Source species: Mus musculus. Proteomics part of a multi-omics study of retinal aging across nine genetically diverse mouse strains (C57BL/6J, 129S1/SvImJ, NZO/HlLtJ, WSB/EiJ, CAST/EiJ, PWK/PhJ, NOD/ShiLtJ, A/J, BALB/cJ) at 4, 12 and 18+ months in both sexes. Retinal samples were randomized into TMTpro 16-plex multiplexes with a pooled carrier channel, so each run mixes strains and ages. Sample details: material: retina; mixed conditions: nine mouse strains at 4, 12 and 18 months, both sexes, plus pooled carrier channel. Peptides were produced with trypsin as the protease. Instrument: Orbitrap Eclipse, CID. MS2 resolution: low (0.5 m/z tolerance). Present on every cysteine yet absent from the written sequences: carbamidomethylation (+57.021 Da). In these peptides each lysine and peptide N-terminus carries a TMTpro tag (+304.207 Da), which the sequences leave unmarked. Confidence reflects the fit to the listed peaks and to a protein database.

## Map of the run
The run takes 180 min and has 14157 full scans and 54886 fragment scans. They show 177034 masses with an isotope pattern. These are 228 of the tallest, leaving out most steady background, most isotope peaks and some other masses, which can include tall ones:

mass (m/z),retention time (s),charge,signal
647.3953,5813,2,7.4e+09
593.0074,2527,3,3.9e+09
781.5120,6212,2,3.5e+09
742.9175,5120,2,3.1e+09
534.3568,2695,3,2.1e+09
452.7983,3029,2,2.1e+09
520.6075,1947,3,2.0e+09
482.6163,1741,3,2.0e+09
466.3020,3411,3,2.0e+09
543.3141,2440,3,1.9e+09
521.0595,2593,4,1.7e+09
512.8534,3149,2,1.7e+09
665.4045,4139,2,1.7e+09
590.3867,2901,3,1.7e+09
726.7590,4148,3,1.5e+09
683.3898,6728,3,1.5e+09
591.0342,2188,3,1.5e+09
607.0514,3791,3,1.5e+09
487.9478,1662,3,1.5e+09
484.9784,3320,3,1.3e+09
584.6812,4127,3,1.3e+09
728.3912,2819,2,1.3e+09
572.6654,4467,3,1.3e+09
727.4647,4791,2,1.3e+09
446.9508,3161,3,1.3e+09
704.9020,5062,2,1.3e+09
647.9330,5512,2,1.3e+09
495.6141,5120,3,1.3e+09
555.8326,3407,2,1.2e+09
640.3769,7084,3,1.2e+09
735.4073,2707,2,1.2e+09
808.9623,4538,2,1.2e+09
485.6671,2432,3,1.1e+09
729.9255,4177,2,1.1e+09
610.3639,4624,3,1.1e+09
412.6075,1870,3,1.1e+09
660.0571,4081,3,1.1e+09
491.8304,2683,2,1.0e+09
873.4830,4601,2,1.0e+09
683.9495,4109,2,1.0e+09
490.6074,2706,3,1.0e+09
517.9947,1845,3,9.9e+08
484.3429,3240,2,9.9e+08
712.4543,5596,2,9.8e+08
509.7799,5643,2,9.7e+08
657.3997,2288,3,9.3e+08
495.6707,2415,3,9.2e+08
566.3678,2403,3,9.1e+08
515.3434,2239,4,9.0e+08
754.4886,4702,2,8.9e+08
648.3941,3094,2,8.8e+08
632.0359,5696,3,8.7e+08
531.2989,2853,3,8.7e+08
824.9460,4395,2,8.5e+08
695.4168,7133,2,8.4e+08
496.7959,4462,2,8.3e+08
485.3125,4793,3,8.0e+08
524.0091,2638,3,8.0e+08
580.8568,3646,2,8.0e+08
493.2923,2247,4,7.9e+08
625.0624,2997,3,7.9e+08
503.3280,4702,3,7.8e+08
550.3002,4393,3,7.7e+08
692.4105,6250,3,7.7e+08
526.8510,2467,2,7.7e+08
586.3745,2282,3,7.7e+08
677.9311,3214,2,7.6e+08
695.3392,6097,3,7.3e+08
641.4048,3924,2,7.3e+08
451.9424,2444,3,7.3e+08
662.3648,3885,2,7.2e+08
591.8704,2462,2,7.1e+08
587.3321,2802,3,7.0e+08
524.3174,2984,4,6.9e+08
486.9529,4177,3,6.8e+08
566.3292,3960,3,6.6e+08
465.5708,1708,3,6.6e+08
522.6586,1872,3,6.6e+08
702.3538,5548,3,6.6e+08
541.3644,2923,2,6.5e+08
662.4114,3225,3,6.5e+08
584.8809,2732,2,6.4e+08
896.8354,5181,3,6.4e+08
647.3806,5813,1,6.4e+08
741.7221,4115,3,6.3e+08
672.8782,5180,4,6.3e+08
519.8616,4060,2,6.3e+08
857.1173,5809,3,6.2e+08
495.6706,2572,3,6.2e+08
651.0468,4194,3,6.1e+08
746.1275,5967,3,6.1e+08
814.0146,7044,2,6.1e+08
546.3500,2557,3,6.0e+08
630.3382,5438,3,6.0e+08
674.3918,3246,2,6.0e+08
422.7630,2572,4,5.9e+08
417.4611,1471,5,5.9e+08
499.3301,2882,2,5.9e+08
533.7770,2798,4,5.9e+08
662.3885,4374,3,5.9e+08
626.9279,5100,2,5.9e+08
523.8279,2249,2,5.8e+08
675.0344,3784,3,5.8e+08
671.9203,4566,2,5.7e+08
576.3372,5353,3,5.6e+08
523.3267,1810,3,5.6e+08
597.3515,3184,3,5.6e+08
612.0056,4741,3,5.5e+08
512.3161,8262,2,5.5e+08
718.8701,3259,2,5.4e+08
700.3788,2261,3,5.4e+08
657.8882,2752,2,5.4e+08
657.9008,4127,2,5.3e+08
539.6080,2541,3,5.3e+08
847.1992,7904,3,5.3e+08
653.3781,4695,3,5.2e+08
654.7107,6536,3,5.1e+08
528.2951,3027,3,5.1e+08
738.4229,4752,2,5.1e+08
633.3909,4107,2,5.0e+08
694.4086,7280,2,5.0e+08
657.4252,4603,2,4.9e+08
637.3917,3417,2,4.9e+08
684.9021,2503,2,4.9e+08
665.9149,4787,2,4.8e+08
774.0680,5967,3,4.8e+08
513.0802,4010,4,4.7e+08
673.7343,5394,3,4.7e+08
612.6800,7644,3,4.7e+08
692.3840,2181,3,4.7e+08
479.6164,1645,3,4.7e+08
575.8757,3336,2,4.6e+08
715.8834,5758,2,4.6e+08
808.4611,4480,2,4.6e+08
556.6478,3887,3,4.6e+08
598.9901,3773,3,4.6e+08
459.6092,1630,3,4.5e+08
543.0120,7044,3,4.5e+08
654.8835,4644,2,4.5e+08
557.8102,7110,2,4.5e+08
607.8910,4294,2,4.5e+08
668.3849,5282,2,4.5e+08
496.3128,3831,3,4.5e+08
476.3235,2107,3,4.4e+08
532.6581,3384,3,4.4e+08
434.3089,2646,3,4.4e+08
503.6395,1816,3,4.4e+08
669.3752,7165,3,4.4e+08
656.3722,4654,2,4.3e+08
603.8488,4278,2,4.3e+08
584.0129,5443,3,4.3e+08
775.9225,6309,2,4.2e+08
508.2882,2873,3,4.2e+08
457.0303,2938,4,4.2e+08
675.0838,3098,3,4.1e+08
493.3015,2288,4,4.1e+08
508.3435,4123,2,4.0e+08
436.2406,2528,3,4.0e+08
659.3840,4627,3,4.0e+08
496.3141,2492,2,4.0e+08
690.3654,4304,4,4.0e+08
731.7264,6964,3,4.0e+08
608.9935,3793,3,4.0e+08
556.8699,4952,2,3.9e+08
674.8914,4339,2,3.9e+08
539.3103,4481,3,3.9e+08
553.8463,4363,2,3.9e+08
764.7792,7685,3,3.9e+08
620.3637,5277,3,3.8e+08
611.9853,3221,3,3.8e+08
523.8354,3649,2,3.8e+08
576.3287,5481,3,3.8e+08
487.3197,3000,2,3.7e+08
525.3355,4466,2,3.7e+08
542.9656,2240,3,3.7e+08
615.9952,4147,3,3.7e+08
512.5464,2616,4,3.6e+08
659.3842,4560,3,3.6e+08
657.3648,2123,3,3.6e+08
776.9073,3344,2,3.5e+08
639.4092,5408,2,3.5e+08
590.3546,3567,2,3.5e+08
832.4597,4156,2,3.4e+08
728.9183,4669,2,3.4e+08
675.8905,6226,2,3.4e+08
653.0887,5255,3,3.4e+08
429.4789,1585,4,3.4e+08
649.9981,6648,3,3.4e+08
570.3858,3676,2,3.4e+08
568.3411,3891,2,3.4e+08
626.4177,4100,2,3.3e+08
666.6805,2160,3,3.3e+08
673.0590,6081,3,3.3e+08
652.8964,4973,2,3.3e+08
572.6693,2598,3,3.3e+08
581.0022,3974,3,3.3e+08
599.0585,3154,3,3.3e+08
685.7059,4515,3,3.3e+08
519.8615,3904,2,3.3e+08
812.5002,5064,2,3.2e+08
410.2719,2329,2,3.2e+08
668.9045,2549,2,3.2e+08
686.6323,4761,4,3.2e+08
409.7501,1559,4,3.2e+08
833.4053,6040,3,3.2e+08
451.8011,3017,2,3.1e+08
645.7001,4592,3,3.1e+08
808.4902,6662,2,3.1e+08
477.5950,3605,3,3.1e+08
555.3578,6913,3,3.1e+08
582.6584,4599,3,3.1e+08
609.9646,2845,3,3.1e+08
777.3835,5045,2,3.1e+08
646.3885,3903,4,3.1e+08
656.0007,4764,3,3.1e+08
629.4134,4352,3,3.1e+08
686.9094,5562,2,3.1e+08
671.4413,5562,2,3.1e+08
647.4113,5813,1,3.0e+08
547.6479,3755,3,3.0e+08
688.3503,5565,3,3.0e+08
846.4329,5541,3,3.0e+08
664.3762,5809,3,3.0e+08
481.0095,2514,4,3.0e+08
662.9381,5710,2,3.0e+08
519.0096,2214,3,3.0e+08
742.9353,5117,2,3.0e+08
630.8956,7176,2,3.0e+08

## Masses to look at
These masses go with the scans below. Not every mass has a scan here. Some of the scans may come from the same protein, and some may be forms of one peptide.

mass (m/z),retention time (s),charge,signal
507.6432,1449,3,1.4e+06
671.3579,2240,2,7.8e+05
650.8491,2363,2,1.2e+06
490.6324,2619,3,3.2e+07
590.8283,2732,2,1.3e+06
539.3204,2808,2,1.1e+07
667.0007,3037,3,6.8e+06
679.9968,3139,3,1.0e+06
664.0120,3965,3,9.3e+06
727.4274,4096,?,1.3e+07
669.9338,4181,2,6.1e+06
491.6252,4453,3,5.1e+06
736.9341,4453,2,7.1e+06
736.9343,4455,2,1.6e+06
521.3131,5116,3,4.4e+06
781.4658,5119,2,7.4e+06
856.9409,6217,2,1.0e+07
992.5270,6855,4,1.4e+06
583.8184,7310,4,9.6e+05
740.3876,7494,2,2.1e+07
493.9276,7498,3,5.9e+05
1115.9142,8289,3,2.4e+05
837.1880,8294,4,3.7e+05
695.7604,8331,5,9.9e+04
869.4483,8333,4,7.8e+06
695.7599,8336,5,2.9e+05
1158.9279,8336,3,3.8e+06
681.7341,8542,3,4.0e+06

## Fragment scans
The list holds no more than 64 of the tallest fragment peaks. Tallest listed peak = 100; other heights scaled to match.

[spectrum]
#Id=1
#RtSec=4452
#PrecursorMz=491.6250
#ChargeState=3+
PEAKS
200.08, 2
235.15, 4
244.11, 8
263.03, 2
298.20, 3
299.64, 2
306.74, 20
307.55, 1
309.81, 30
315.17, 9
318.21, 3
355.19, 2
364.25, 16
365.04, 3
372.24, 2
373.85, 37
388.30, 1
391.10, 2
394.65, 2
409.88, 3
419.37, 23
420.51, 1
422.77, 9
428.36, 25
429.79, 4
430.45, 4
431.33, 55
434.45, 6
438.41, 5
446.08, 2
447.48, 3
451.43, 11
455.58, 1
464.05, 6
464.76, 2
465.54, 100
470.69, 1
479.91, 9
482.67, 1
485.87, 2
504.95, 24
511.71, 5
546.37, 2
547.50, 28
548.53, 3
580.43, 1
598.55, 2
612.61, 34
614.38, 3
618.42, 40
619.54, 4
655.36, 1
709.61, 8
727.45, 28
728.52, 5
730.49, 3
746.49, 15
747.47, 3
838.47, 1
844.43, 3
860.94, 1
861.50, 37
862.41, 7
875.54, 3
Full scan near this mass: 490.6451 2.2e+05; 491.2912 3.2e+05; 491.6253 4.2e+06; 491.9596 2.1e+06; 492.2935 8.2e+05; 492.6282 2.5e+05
ID: EIAQEFK
How sure: confident
Source protein: Annexin A5 (Anxa5, P48036)
Fragment assignments: [(451.43, "y1"), (598.55, "y2"), (727.45, "y3"), (364.25, "y3++"), (428.36, "y4++"), (464.05, "y5++"), (547.50, "b2"), (618.42, "b3"), (309.81, "b3++"), (746.49, "b4"), (373.85, "b4++"), (875.54, "b5"), (438.41, "b5++"), (419.37, "y4-H2O++"), (548.53, "b2 isotope"), (619.54, "b3 isotope"), (747.47, "b4 isotope")]

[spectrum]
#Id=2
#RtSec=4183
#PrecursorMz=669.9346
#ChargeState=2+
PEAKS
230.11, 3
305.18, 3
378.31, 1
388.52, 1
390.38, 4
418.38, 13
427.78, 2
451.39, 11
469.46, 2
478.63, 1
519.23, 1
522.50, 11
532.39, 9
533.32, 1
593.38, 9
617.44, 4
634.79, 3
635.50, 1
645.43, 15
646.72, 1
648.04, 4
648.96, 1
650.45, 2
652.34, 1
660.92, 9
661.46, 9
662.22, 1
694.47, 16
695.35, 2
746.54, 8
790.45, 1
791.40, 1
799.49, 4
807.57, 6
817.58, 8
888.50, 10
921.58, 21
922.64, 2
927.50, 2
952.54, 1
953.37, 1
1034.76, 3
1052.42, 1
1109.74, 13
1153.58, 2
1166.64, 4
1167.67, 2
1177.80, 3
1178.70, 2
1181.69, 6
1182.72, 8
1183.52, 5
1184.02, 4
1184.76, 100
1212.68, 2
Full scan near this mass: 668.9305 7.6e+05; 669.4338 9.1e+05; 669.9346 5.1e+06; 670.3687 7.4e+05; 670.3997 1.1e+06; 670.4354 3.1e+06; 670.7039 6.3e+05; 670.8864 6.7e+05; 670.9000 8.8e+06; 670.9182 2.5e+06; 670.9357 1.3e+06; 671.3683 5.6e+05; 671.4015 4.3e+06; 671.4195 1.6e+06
ID: LNTLAAK
How sure: leaning
Lower-ranked matches: LNLTAAK, doubtful; IQTVAAK, doubtful
Source protein: Uncharacterized protein C12orf56 homolog (Q8CCC3), if the peptide is right
Fragment assignments for the first candidate: [(451.39, "y1"), (522.50, "y2"), (593.38, "y3"), (807.57, "y5"), (921.58, "y6"), (418.38, "b1"), (532.39, "b2"), (746.54, "b4"), (817.58, "b5"), (888.50, "b6"), (799.49, "b5-H2O"), (390.38, "a1"), (660.92, "parent-H2O++"), (533.32, "b2 isotope"), (922.64, "y6 isotope")]

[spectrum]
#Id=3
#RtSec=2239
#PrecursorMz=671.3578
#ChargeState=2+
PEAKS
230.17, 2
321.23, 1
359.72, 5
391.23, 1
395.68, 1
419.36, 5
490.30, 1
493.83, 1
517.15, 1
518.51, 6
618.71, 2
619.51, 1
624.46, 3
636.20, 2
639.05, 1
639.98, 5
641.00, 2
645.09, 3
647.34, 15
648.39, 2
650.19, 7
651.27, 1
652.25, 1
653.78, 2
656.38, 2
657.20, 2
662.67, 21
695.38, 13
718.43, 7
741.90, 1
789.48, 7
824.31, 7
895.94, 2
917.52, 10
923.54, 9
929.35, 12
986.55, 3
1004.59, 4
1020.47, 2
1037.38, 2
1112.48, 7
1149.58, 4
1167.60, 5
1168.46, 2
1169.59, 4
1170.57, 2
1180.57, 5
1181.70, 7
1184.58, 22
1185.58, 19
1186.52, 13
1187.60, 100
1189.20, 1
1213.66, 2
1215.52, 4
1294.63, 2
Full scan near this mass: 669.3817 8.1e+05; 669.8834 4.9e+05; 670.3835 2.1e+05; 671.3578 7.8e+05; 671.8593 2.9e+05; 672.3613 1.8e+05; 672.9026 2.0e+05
ID: NVEAAQSYR
How sure: confident
Source protein: Cytokine receptor-like factor 3 (Crlf3, Q9Z2L7)
Fragment assignments: [(624.46, "y5"), (695.38, "y6"), (824.31, "y7"), (923.54, "y8"), (419.36, "b1"), (518.51, "b2"), (647.34, "b3"), (718.43, "b4"), (789.48, "b5"), (917.52, "b6"), (1004.59, "b7"), (1167.60, "b8"), (986.55, "b7-H2O"), (1149.58, "b8-H2O"), (662.67, "parent-H2O++"), (648.39, "b3 isotope"), (1168.46, "b8 isotope")]

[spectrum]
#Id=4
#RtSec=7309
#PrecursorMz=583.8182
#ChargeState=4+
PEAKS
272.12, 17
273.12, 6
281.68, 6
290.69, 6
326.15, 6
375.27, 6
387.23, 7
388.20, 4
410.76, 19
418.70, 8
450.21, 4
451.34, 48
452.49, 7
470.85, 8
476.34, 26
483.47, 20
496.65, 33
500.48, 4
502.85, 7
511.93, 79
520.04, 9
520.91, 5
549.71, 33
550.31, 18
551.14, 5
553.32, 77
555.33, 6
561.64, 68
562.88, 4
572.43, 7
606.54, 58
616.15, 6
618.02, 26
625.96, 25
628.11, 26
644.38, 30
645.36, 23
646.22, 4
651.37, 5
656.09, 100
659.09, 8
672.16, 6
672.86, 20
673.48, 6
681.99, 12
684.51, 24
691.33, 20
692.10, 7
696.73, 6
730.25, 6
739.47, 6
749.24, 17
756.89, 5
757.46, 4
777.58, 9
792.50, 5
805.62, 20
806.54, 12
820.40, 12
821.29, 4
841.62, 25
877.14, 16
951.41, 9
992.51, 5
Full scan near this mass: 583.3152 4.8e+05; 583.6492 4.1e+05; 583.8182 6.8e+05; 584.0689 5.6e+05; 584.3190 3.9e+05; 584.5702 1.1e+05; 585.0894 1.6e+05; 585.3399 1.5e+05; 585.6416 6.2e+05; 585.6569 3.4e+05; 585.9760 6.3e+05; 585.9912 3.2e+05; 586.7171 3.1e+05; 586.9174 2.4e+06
ID: EFPAAMFLVGEGGAAEK
How sure: confident
Source protein: Tubby-related protein 1 (Tulp1, Q9Z273)
Fragment assignments: [(451.34, "y1"), (290.69, "y2++"), (651.37, "y3"), (418.70, "y6++"), (483.47, "y7++"), (511.93, "y8++"), (561.64, "y9++"), (618.02, "y10++"), (691.33, "y11++"), (756.89, "y12++"), (820.40, "b5"), (951.41, "b6"), (606.54, "b8++"), (656.09, "b9++"), (684.51, "b10++"), (777.58, "b12++"), (841.62, "b14++"), (877.14, "b15++"), (553.32, "a2"), (749.24, "b11++ or b4"), (452.49, "y1 isotope"), (821.29, "b5 isotope")]

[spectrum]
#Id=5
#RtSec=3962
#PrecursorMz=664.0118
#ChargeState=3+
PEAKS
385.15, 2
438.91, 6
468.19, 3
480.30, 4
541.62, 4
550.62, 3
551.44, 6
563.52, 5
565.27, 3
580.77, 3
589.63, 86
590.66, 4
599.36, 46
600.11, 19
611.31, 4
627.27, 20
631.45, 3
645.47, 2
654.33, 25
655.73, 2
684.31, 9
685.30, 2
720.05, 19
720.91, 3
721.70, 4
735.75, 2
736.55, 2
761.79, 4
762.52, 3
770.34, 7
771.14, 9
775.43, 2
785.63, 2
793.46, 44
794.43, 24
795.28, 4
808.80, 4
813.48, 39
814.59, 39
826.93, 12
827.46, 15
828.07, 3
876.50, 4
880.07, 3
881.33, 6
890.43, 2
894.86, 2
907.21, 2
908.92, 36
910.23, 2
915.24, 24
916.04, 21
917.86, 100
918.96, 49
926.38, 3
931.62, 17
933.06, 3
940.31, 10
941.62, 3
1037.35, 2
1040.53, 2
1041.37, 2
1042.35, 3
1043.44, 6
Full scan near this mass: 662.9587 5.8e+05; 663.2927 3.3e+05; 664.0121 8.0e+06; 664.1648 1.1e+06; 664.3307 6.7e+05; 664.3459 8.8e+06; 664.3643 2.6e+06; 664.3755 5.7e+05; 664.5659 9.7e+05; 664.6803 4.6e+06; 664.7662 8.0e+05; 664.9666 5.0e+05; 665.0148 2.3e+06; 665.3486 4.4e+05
ID: YSEELRDPSSALYR
How sure: confident
Source protein: Interphotoreceptor matrix proteoglycan 2 (Impg2, Q80XH2)
Fragment assignments: [(793.46, "y7"), (589.63, "y10++"), (654.33, "y11++"), (468.19, "b1"), (684.31, "b3"), (813.48, "b4"), (599.36, "b7++"), (826.93, "b12++"), (908.92, "b13++"), (685.30, "b3 isotope"), (794.43, "y7 isotope")]

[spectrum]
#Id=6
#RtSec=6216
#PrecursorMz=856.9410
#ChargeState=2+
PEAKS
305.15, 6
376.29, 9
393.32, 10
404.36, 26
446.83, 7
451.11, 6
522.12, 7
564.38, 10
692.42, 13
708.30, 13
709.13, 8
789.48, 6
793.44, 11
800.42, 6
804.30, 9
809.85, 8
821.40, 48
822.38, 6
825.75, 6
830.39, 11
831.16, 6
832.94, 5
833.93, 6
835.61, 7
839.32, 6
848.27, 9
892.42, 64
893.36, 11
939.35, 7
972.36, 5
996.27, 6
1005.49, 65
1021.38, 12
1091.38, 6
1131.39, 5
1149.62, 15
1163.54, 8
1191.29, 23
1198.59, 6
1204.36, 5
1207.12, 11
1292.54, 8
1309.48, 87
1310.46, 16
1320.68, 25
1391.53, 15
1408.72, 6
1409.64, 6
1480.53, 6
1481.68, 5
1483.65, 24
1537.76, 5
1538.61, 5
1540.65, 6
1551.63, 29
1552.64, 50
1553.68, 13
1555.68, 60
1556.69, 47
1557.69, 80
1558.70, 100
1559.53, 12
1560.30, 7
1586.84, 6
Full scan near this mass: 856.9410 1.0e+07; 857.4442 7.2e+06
ID: VCQEAIWEAFR
How sure: confident
Source protein: Interphotoreceptor matrix proteoglycan 2 (Impg2, Q80XH2)
Fragment assignments: [(393.32, "y3"), (522.12, "y4"), (708.30, "y5"), (892.42, "y7"), (446.83, "y7++"), (1021.38, "y8"), (1149.62, "y9"), (1309.48, "y10"), (404.36, "b1"), (564.38, "b2"), (692.42, "b3"), (1005.49, "b6"), (1320.68, "b8"), (1391.53, "b9"), (305.15, "y2-NH3"), (1131.39, "y9-H2O"), (376.29, "a1"), (793.44, "a4"), (1163.54, "a7"), (804.30, "b4-NH3 or y6-NH3"), (821.40, "y6 or b4"), (1292.54, "y10-NH3 or a8"), (893.36, "y7 isotope"), (1310.46, "y10 isotope")]

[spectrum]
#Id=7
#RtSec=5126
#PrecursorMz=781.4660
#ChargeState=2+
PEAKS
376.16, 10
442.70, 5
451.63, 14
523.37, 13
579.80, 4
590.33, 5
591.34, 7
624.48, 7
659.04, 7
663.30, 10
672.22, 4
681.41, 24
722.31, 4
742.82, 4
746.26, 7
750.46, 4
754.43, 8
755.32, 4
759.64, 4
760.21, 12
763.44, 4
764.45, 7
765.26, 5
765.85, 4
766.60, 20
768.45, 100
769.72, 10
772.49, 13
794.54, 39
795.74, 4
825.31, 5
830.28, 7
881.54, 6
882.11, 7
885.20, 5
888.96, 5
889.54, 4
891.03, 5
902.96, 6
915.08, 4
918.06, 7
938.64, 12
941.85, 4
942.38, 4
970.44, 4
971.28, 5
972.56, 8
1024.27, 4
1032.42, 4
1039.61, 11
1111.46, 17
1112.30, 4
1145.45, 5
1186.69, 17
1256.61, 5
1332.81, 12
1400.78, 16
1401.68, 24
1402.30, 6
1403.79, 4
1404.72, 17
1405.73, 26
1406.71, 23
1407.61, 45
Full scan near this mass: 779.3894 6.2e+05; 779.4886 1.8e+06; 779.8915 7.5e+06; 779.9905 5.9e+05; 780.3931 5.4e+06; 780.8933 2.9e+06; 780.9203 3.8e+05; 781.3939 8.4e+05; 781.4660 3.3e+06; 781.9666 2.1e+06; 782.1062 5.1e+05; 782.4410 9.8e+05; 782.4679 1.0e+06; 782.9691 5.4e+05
ID: AFTGLPGYK
How sure: confident
Source protein: Interphotoreceptor matrix proteoglycan 2 (Impg2, Q80XH2)
Fragment assignments: [(768.45, "y4"), (881.54, "y5"), (938.64, "y6"), (1039.61, "y7"), (1186.69, "y8"), (376.16, "b1"), (523.37, "b2"), (624.48, "b3"), (681.41, "b4"), (794.54, "b5"), (750.46, "y4-H2O"), (663.30, "b4-H2O"), (772.49, "parent-H2O++")]

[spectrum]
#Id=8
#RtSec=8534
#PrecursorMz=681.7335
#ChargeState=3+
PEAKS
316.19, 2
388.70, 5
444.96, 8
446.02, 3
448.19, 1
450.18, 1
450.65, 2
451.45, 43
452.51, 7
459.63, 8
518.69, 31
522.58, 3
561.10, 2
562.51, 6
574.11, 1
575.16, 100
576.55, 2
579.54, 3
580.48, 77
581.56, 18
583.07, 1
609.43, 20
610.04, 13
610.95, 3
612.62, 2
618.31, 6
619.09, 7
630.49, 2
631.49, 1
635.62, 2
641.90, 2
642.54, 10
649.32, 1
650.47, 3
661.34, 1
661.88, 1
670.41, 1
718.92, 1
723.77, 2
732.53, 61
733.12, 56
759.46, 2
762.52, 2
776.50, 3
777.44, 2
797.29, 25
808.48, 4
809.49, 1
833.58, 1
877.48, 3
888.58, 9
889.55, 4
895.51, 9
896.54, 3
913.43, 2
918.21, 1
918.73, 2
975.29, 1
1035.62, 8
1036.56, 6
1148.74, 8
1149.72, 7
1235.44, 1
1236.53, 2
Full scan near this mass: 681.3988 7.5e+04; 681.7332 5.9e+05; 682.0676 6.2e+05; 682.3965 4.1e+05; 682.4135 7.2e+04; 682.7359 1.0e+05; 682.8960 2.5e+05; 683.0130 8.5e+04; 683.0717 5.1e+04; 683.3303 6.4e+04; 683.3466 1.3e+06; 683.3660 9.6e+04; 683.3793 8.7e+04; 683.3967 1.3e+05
ID: LLVEEFISEVEK
How sure: confident
Source protein: Interphotoreceptor matrix proteoglycan 2 (Impg2, Q80XH2)
Fragment assignments: [(451.45, "y1"), (580.48, "y2"), (808.48, "y4"), (895.51, "y5"), (642.54, "y8++"), (630.49, "b3"), (888.58, "b5"), (1035.62, "b6"), (518.69, "b6++"), (1148.74, "b7"), (575.16, "b7++"), (618.31, "b8++"), (732.53, "b10++"), (797.29, "b11++"), (877.48, "y5-H2O"), (609.43, "b8-H2O++"), (452.51, "y1 isotope"), (581.56, "y2 isotope"), (809.49, "y4 isotope"), (889.55, "b5 isotope"), (896.54, "y5 isotope"), (1036.56, "b6 isotope"), (1149.72, "b7 isotope")]

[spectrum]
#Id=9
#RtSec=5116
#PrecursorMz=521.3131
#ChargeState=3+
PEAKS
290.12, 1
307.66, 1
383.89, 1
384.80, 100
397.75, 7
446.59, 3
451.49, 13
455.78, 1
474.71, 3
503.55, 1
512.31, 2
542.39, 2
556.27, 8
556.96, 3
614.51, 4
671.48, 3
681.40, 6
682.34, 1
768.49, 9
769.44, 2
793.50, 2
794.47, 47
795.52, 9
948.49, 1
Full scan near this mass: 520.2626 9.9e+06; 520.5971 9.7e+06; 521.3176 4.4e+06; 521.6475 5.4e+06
Same neutral mass as scan 7, in a different charge state and at about the same time. Shared peaks include scan 7's b4, b5 and y4.
ID: AFTGLPGYK
How sure: confident
Source protein: Interphotoreceptor matrix proteoglycan 2 (Impg2, Q80XH2)
Fragment assignments: [(451.49, "y1"), (614.51, "y2"), (671.48, "y3"), (768.49, "y4"), (384.80, "y4++"), (681.40, "b4"), (794.47, "b5"), (397.75, "b5++"), (446.59, "b6++"), (948.49, "b7"), (474.71, "b7++"), (556.27, "b8++"), (682.34, "b4 isotope"), (769.44, "y4 isotope"), (795.52, "b5 isotope")]

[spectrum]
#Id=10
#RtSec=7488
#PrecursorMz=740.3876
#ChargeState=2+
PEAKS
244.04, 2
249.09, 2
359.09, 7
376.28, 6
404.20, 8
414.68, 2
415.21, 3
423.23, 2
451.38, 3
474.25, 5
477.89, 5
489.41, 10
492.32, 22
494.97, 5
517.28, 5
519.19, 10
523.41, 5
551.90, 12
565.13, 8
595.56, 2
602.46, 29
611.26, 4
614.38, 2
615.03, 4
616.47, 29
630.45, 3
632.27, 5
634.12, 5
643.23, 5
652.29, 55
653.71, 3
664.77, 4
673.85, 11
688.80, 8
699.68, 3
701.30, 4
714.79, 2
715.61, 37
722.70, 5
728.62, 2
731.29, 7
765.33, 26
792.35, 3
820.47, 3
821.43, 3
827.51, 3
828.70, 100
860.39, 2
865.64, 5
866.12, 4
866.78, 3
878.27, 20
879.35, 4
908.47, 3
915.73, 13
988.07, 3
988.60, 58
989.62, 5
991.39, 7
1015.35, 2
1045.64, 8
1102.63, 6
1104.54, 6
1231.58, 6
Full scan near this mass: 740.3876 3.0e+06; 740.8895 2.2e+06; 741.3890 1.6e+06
ID: ALLLLCGGEDD
How sure: confident
Source protein: Annexin A5 (Anxa5, P48036)
Fragment assignments: [(249.09, "y2"), (492.32, "y5"), (652.29, "y6"), (765.33, "y7"), (878.27, "y8"), (991.39, "y9"), (1104.54, "y10"), (376.28, "b1"), (489.41, "b2"), (602.46, "b3"), (715.61, "b4"), (828.70, "b5"), (988.60, "b6"), (1045.64, "b7"), (1102.63, "b8"), (1231.58, "b9"), (474.25, "y5-H2O"), (634.12, "y6-H2O"), (860.39, "y8-H2O"), (879.35, "y8 isotope"), (989.62, "b6 isotope")]

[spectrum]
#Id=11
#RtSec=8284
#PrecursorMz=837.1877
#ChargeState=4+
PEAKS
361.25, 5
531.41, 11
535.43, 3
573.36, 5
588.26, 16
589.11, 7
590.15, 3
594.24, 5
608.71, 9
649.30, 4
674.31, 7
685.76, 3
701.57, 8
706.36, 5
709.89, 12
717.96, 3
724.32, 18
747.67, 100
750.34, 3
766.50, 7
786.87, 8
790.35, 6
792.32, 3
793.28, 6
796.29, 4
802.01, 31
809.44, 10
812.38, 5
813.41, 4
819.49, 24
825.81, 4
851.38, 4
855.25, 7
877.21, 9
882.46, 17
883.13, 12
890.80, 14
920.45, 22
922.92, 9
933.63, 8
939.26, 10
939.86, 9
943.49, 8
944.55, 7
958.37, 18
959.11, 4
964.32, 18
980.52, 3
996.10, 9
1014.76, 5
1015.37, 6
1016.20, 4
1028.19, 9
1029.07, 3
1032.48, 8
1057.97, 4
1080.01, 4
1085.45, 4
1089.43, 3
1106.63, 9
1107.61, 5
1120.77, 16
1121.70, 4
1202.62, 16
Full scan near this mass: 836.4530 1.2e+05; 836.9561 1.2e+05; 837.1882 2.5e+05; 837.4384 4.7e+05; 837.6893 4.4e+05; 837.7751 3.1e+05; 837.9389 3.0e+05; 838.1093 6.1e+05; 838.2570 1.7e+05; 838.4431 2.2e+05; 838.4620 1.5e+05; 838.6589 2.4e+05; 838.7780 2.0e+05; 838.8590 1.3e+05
ID: QPLDEEMKEAFQNAYLELGGLGER
How sure: confident
Source protein: Sodium/potassium-transporting ATPase subunit alpha-3 (Atp1a3, Q6PIC6)
Fragment assignments: [(361.25, "y3"), (531.41, "y5"), (588.26, "y6"), (701.57, "y7"), (943.49, "y9"), (1106.63, "y10"), (819.49, "y15++"), (939.86, "y22+++"), (890.80, "b10++"), (964.32, "b11++"), (1028.19, "b12++"), (1120.77, "b14++"), (747.67, "b14+++"), (589.11, "y6 isotope"), (1107.61, "y10 isotope")]

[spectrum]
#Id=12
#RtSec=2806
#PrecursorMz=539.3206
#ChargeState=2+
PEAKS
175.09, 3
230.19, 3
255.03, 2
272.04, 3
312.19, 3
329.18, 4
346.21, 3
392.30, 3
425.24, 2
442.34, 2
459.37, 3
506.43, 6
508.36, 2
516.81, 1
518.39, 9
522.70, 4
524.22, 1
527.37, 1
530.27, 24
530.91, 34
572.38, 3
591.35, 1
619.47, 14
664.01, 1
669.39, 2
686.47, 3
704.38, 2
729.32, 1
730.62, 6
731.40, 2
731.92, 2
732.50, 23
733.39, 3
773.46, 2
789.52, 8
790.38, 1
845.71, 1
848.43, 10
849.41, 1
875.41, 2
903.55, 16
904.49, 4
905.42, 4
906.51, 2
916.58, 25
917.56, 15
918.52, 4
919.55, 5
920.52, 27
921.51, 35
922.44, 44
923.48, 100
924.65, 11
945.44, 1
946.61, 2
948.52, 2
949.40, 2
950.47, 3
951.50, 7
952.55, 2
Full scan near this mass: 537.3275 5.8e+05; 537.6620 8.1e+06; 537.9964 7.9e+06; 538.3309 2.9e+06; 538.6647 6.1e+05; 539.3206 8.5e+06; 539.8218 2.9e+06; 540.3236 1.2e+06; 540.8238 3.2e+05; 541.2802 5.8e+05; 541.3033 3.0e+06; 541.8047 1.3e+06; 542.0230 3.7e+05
ID: SNLLGNR
How sure: confident
Source protein: Tubby-related protein 1 (Tulp1, Q9Z273)
Fragment assignments: [(175.09, "y1"), (346.21, "y3"), (459.37, "y4"), (230.19, "y4++"), (572.38, "y5"), (686.47, "y6"), (392.30, "b1"), (506.43, "b2"), (619.47, "b3"), (732.50, "b4"), (789.52, "b5"), (903.55, "b6"), (329.18, "y3-NH3"), (442.34, "y4-NH3"), (530.27, "parent-H2O++"), (733.39, "b4 isotope"), (790.38, "b5 isotope"), (904.49, "b6 isotope")]

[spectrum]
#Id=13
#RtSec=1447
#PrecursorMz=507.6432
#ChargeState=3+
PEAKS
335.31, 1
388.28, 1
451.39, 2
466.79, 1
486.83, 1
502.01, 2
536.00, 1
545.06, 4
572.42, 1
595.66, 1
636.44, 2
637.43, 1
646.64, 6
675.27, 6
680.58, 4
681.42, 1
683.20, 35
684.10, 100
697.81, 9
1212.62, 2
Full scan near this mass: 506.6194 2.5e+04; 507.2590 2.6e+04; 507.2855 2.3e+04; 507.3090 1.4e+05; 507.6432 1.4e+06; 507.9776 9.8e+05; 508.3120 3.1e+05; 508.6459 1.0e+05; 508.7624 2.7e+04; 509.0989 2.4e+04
ID: QRPAQGQK
How sure: fairly confident
Source protein: Tubby-related protein 1 (Tulp1, Q9Z273)
Fragment assignments: [(636.44, "y3"), (545.06, "y7++")]

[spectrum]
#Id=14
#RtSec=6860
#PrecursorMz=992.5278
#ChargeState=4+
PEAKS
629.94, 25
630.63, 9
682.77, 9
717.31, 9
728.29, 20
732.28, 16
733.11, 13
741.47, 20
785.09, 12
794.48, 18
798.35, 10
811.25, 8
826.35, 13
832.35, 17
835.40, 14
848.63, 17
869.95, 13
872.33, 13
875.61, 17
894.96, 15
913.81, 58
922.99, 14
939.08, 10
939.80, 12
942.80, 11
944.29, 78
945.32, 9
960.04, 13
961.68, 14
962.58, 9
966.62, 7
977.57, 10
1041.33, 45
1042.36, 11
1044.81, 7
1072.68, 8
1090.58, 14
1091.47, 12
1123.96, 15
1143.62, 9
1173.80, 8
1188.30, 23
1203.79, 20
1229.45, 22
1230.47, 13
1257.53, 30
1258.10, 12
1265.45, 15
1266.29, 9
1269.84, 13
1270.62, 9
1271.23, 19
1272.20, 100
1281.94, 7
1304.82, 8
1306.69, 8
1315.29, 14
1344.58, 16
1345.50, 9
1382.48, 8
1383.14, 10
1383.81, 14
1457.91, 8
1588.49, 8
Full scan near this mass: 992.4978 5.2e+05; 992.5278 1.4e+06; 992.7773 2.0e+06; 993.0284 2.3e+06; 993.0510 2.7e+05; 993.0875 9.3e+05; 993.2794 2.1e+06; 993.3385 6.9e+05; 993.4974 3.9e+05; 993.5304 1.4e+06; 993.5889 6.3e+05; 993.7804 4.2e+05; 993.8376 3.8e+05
ID: TLESLIELHNKPPIWNEDSGSYTLNFQGR
How sure: confident
Source protein: Tubby-related protein 1 (Tulp1, Q9Z273)
Fragment assignments: [(835.40, "y7"), (1229.45, "y11"), (1344.58, "y12"), (1257.53, "y19++"), (1383.14, "y21++"), (960.04, "y22+++"), (1188.30, "y28+++"), (848.63, "b5"), (961.68, "b6"), (1090.58, "b7"), (1203.79, "b8"), (732.28, "b14+++"), (913.81, "b18+++"), (942.80, "b19+++"), (717.31, "y6-NH3 or b4-H2O"), (794.48, "y14++ or b15+++"), (944.29, "y16++ or b11++"), (1041.33, "y18++ or b13++"), (962.58, "b6 isotope"), (1091.47, "b7 isotope"), (1230.47, "y11 isotope"), (1345.50, "y12 isotope")]

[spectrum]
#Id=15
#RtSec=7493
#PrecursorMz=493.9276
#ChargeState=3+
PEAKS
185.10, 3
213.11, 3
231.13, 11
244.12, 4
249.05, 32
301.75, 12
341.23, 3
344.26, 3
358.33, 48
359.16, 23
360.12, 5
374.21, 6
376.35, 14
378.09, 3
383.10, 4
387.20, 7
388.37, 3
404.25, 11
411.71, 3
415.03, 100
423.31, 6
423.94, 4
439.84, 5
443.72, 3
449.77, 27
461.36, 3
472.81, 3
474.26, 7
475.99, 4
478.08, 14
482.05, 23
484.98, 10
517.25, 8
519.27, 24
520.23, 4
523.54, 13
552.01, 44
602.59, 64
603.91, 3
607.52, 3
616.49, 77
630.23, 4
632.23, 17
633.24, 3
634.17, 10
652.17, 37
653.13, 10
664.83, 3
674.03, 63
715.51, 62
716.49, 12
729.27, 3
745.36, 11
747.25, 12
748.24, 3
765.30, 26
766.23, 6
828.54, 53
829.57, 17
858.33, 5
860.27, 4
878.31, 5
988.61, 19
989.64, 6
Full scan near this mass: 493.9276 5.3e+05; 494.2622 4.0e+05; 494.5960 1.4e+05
The same neutral mass as scan 10, at another charge and at about the same time. The peaks in common include that scan's b3, b4, b5, b6, y2, y6, y7 and y8.
ID: ALLLLCGGEDD
How sure: confident
Source protein: Annexin A5 (Anxa5, P48036)
Fragment assignments: [(249.05, "y2"), (378.09, "y3"), (652.17, "y6"), (765.30, "y7"), (878.31, "y8"), (376.35, "b1"), (602.59, "b3"), (301.75, "b3++"), (715.51, "b4"), (358.33, "b4++"), (828.54, "b5"), (415.03, "b5++"), (988.61, "b6"), (523.54, "b7++"), (552.01, "b8++"), (616.49, "b9++"), (674.03, "b10++"), (231.13, "y2-H2O"), (634.17, "y6-H2O"), (747.25, "y7-H2O"), (664.83, "b10-H2O++"), (461.36, "a2"), (653.13, "y6 isotope"), (716.49, "b4 isotope"), (748.24, "y7-H2O isotope"), (766.23, "y7 isotope"), (829.57, "b5 isotope"), (989.64, "b6 isotope")]

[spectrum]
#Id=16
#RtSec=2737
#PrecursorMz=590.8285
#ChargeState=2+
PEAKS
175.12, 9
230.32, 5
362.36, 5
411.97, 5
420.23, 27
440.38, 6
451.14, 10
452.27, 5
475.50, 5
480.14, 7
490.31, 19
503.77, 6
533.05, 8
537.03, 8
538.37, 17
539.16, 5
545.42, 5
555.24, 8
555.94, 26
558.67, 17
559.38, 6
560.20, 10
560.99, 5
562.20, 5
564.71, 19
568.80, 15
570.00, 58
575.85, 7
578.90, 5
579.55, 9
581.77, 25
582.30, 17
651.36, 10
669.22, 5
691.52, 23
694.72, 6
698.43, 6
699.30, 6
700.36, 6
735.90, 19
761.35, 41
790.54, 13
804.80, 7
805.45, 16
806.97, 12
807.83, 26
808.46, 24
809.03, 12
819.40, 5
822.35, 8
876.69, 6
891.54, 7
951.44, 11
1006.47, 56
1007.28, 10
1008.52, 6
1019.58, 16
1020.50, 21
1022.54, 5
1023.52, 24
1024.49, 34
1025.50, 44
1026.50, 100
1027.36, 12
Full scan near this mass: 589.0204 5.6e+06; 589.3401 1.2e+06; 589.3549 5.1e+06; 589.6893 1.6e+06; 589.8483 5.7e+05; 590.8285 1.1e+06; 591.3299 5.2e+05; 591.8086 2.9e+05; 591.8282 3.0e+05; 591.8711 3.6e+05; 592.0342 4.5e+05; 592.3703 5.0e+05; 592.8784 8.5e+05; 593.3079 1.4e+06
ID: GISEVTDR
How sure: fairly confident
Source protein: Isoform 2 of Sodium/calcium exchanger 3 (Slc8a3, S4R2P9-2) (or a close relative)
Fragment assignments: [(175.12, "y1"), (490.31, "y4"), (819.40, "y7"), (362.36, "b1"), (475.50, "b2"), (691.52, "b4"), (790.54, "b5"), (891.54, "b6"), (1006.47, "b7"), (581.77, "parent-H2O++"), (1007.28, "b7 isotope")]

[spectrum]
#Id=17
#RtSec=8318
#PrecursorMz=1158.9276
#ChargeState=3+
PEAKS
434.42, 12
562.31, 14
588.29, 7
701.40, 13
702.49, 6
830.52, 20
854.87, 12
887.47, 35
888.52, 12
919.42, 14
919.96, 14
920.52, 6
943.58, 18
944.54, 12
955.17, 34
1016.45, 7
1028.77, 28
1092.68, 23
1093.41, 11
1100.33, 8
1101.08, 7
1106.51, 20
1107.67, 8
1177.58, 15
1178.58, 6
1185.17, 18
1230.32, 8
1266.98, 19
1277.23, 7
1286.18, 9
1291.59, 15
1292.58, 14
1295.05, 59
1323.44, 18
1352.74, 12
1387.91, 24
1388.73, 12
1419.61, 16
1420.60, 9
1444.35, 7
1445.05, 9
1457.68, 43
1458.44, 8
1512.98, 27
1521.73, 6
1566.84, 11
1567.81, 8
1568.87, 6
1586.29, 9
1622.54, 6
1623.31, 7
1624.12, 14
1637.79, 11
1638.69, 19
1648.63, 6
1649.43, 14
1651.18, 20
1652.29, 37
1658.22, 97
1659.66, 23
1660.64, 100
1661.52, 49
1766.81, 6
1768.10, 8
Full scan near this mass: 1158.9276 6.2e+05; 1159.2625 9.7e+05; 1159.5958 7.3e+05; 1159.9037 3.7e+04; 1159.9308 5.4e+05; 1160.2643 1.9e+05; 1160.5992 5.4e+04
Compared with scan 11, the neutral mass is about 129.04 Da heavier. Shared peaks include scan 11's y6, y7, y9 and y10. Shifted by that mass, divided by the ion's charge: scan 11's b10++ to 955.17 (b11++ here), b11++ to 1028.77 (b12++ here), b12++ to 1092.68 (b13++ here), b14++ to 1185.17 (b15++ here).
ID: EQPLDEEMKEAFQNAYLELGGLGER
How sure: confident
Source protein: Sodium/potassium-transporting ATPase subunit alpha-3 (Atp1a3, Q6PIC6)
Fragment assignments: [(588.29, "y6"), (701.40, "y7"), (830.52, "y8"), (943.58, "y9"), (1106.51, "y10"), (1177.58, "y11"), (1291.59, "y12"), (1419.61, "y13"), (1566.84, "y14"), (1637.79, "y15"), (1766.81, "y16"), (1100.33, "y17++"), (1230.32, "y19++"), (1295.05, "y20++"), (1457.68, "y23++"), (1521.73, "y24++"), (562.31, "b2"), (887.47, "b5"), (1016.45, "b6"), (854.87, "b9++"), (919.96, "b10++"), (955.17, "b11++"), (1028.77, "b12++"), (1092.68, "b13++"), (1185.17, "b15++"), (1266.98, "b16++"), (1323.44, "b17++"), (1387.91, "b18++"), (1444.35, "b19++"), (1586.29, "b23++"), (1651.18, "b24++"), (702.49, "y7 isotope"), (888.52, "b5 isotope"), (944.54, "y9 isotope"), (1107.67, "y10 isotope"), (1178.58, "y11 isotope"), (1292.58, "y12 isotope"), (1420.60, "y13 isotope"), (1567.81, "y14 isotope")]

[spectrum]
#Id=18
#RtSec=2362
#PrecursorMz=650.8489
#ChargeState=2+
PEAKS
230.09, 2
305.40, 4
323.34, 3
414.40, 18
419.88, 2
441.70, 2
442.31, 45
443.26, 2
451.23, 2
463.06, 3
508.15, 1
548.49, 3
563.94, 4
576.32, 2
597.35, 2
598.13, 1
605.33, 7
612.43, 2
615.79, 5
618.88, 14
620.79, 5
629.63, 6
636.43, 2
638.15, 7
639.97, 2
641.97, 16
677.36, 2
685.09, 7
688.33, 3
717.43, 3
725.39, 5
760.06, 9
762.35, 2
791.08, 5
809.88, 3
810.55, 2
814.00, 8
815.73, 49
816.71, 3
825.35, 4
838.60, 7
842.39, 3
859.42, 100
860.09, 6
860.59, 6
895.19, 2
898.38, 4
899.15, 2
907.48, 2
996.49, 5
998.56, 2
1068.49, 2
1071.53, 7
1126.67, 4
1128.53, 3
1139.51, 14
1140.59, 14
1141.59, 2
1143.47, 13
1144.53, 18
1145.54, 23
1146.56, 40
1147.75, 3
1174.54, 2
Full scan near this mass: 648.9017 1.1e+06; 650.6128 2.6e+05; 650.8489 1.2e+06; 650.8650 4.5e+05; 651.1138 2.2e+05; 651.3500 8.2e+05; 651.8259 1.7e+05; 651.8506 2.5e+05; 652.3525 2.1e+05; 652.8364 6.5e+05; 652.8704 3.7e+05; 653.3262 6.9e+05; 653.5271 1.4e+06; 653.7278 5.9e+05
ID: HPWICQR
How sure: confident
Source protein: Calcium/calmodulin-dependent protein kinase type II subunit delta (Camk2d, Q6PHZ2)
Fragment assignments: [(463.06, "y3"), (576.32, "y4"), (762.35, "y5"), (859.42, "y6"), (442.31, "b1"), (725.39, "b3"), (838.60, "b4"), (998.56, "b5"), (1126.67, "b6"), (842.39, "y6-NH3"), (414.40, "a1"), (810.55, "a4"), (641.97, "parent-H2O++"), (443.26, "b1 isotope")]

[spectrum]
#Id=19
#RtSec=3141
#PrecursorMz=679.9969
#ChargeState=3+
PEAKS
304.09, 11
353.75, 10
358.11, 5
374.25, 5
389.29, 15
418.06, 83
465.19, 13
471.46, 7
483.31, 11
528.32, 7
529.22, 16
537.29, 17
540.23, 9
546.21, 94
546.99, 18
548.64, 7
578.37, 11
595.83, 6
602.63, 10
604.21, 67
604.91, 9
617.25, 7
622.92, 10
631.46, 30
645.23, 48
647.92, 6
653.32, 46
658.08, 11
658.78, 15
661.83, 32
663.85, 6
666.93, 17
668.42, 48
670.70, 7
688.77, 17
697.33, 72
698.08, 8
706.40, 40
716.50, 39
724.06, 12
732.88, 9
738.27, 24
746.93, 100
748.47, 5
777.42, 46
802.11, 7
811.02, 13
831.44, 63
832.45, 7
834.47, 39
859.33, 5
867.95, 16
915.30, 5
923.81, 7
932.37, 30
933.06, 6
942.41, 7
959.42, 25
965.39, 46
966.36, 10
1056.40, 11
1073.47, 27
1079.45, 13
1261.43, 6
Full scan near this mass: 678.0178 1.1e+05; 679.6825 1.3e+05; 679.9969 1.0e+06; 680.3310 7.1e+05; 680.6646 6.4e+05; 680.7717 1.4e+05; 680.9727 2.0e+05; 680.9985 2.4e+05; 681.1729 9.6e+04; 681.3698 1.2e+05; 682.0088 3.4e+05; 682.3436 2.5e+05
ID: CLQAGMNQDAVQNER
How sure: confident
Source protein: Photoreceptor-specific nuclear receptor (Nr2e3, Q9QXZ7)
Fragment assignments: [(304.09, "y2"), (418.06, "y3"), (546.21, "y4"), (645.23, "y5"), (716.50, "y6"), (831.44, "y7"), (959.42, "y8"), (1073.47, "y9"), (537.29, "y9++"), (602.63, "y10++"), (1261.43, "y11"), (631.46, "y11++"), (666.93, "y12++"), (465.19, "b1"), (578.37, "b2"), (706.40, "b3"), (353.75, "b3++"), (777.42, "b4"), (389.29, "b4++"), (834.47, "b5"), (965.39, "b6"), (483.31, "b6++"), (1079.45, "b7"), (540.23, "b7++"), (604.21, "b8++"), (661.83, "b9++"), (697.33, "b10++"), (746.93, "b11++"), (811.02, "b12++"), (867.95, "b13++"), (932.37, "b14++"), (529.22, "y4-NH3"), (942.41, "y8-NH3"), (1056.40, "y9-NH3"), (802.11, "b12-H2O++"), (832.45, "y7 isotope"), (966.36, "b6 isotope")]

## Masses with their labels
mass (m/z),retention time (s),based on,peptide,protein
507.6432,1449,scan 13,QRPAQGQK,Tulp1
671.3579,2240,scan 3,NVEAAQSYR,Crlf3
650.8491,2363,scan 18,HPWICQR,Camk2d
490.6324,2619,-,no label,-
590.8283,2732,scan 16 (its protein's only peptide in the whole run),GISEVTDR,Slc8a3 (or a close relative) (rests on one peptide)
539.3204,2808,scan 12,SNLLGNR,Tulp1
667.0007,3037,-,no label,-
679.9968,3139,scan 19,CLQAGMNQDAVQNER,Nr2e3
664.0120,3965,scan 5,YSEELRDPSSALYR,Impg2
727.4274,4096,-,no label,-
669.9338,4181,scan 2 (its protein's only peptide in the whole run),LNTLAAK (uncertain),"Uncharacterized protein C12orf56 homolog (Q8CCC3), if the peptide is right (rests on one peptide)"
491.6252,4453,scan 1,EIAQEFK,Anxa5
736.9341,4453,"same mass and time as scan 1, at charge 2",EIAQEFK,Anxa5
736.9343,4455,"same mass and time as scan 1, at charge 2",EIAQEFK,Anxa5
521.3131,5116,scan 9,AFTGLPGYK,Impg2
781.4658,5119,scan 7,AFTGLPGYK,Impg2
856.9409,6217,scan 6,VCQEAIWEAFR,Impg2
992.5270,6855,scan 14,TLESLIELHNKPPIWNEDSGSYTLNFQGR,Tulp1
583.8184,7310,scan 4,EFPAAMFLVGEGGAAEK,Tulp1
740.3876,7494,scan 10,ALLLLCGGEDD,Anxa5
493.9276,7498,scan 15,ALLLLCGGEDD,Anxa5
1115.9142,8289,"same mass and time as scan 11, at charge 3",QPLDEEMKEAFQNAYLELGGLGER,Atp1a3
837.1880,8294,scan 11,QPLDEEMKEAFQNAYLELGGLGER,Atp1a3
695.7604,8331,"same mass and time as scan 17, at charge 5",EQPLDEEMKEAFQNAYLELGGLGER,Atp1a3
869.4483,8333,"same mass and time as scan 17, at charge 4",EQPLDEEMKEAFQNAYLELGGLGER,Atp1a3
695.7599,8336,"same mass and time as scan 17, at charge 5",EQPLDEEMKEAFQNAYLELGGLGER,Atp1a3
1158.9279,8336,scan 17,EQPLDEEMKEAFQNAYLELGGLGER,Atp1a3
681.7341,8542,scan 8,LLVEEFISEVEK,Impg2

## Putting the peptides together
- Scans 1, 10 and 15: 2 peptides of Annexin A5 (Anxa5, P48036). These scans cover residues 50-56 and 309-319 of its 319 residues.
- Scans 4, 12, 13 and 14: 4 peptides of Tubby-related protein 1 (Tulp1, Q9Z273). These scans cover residues 33-40, 213-229, 373-379 and 455-483 of its 543 residues.
- Scans 5, 6, 7, 8 and 9: 4 peptides of Interphotoreceptor matrix proteoglycan 2 (Impg2, Q80XH2). These scans cover residues 105-115 and 250-284 of its 1243 residues.
- Scans 11 and 17: 2 peptides of Sodium/potassium-transporting ATPase subunit alpha-3 (Atp1a3, Q6PIC6). These scans cover residues 517-541 of its 1013 residues.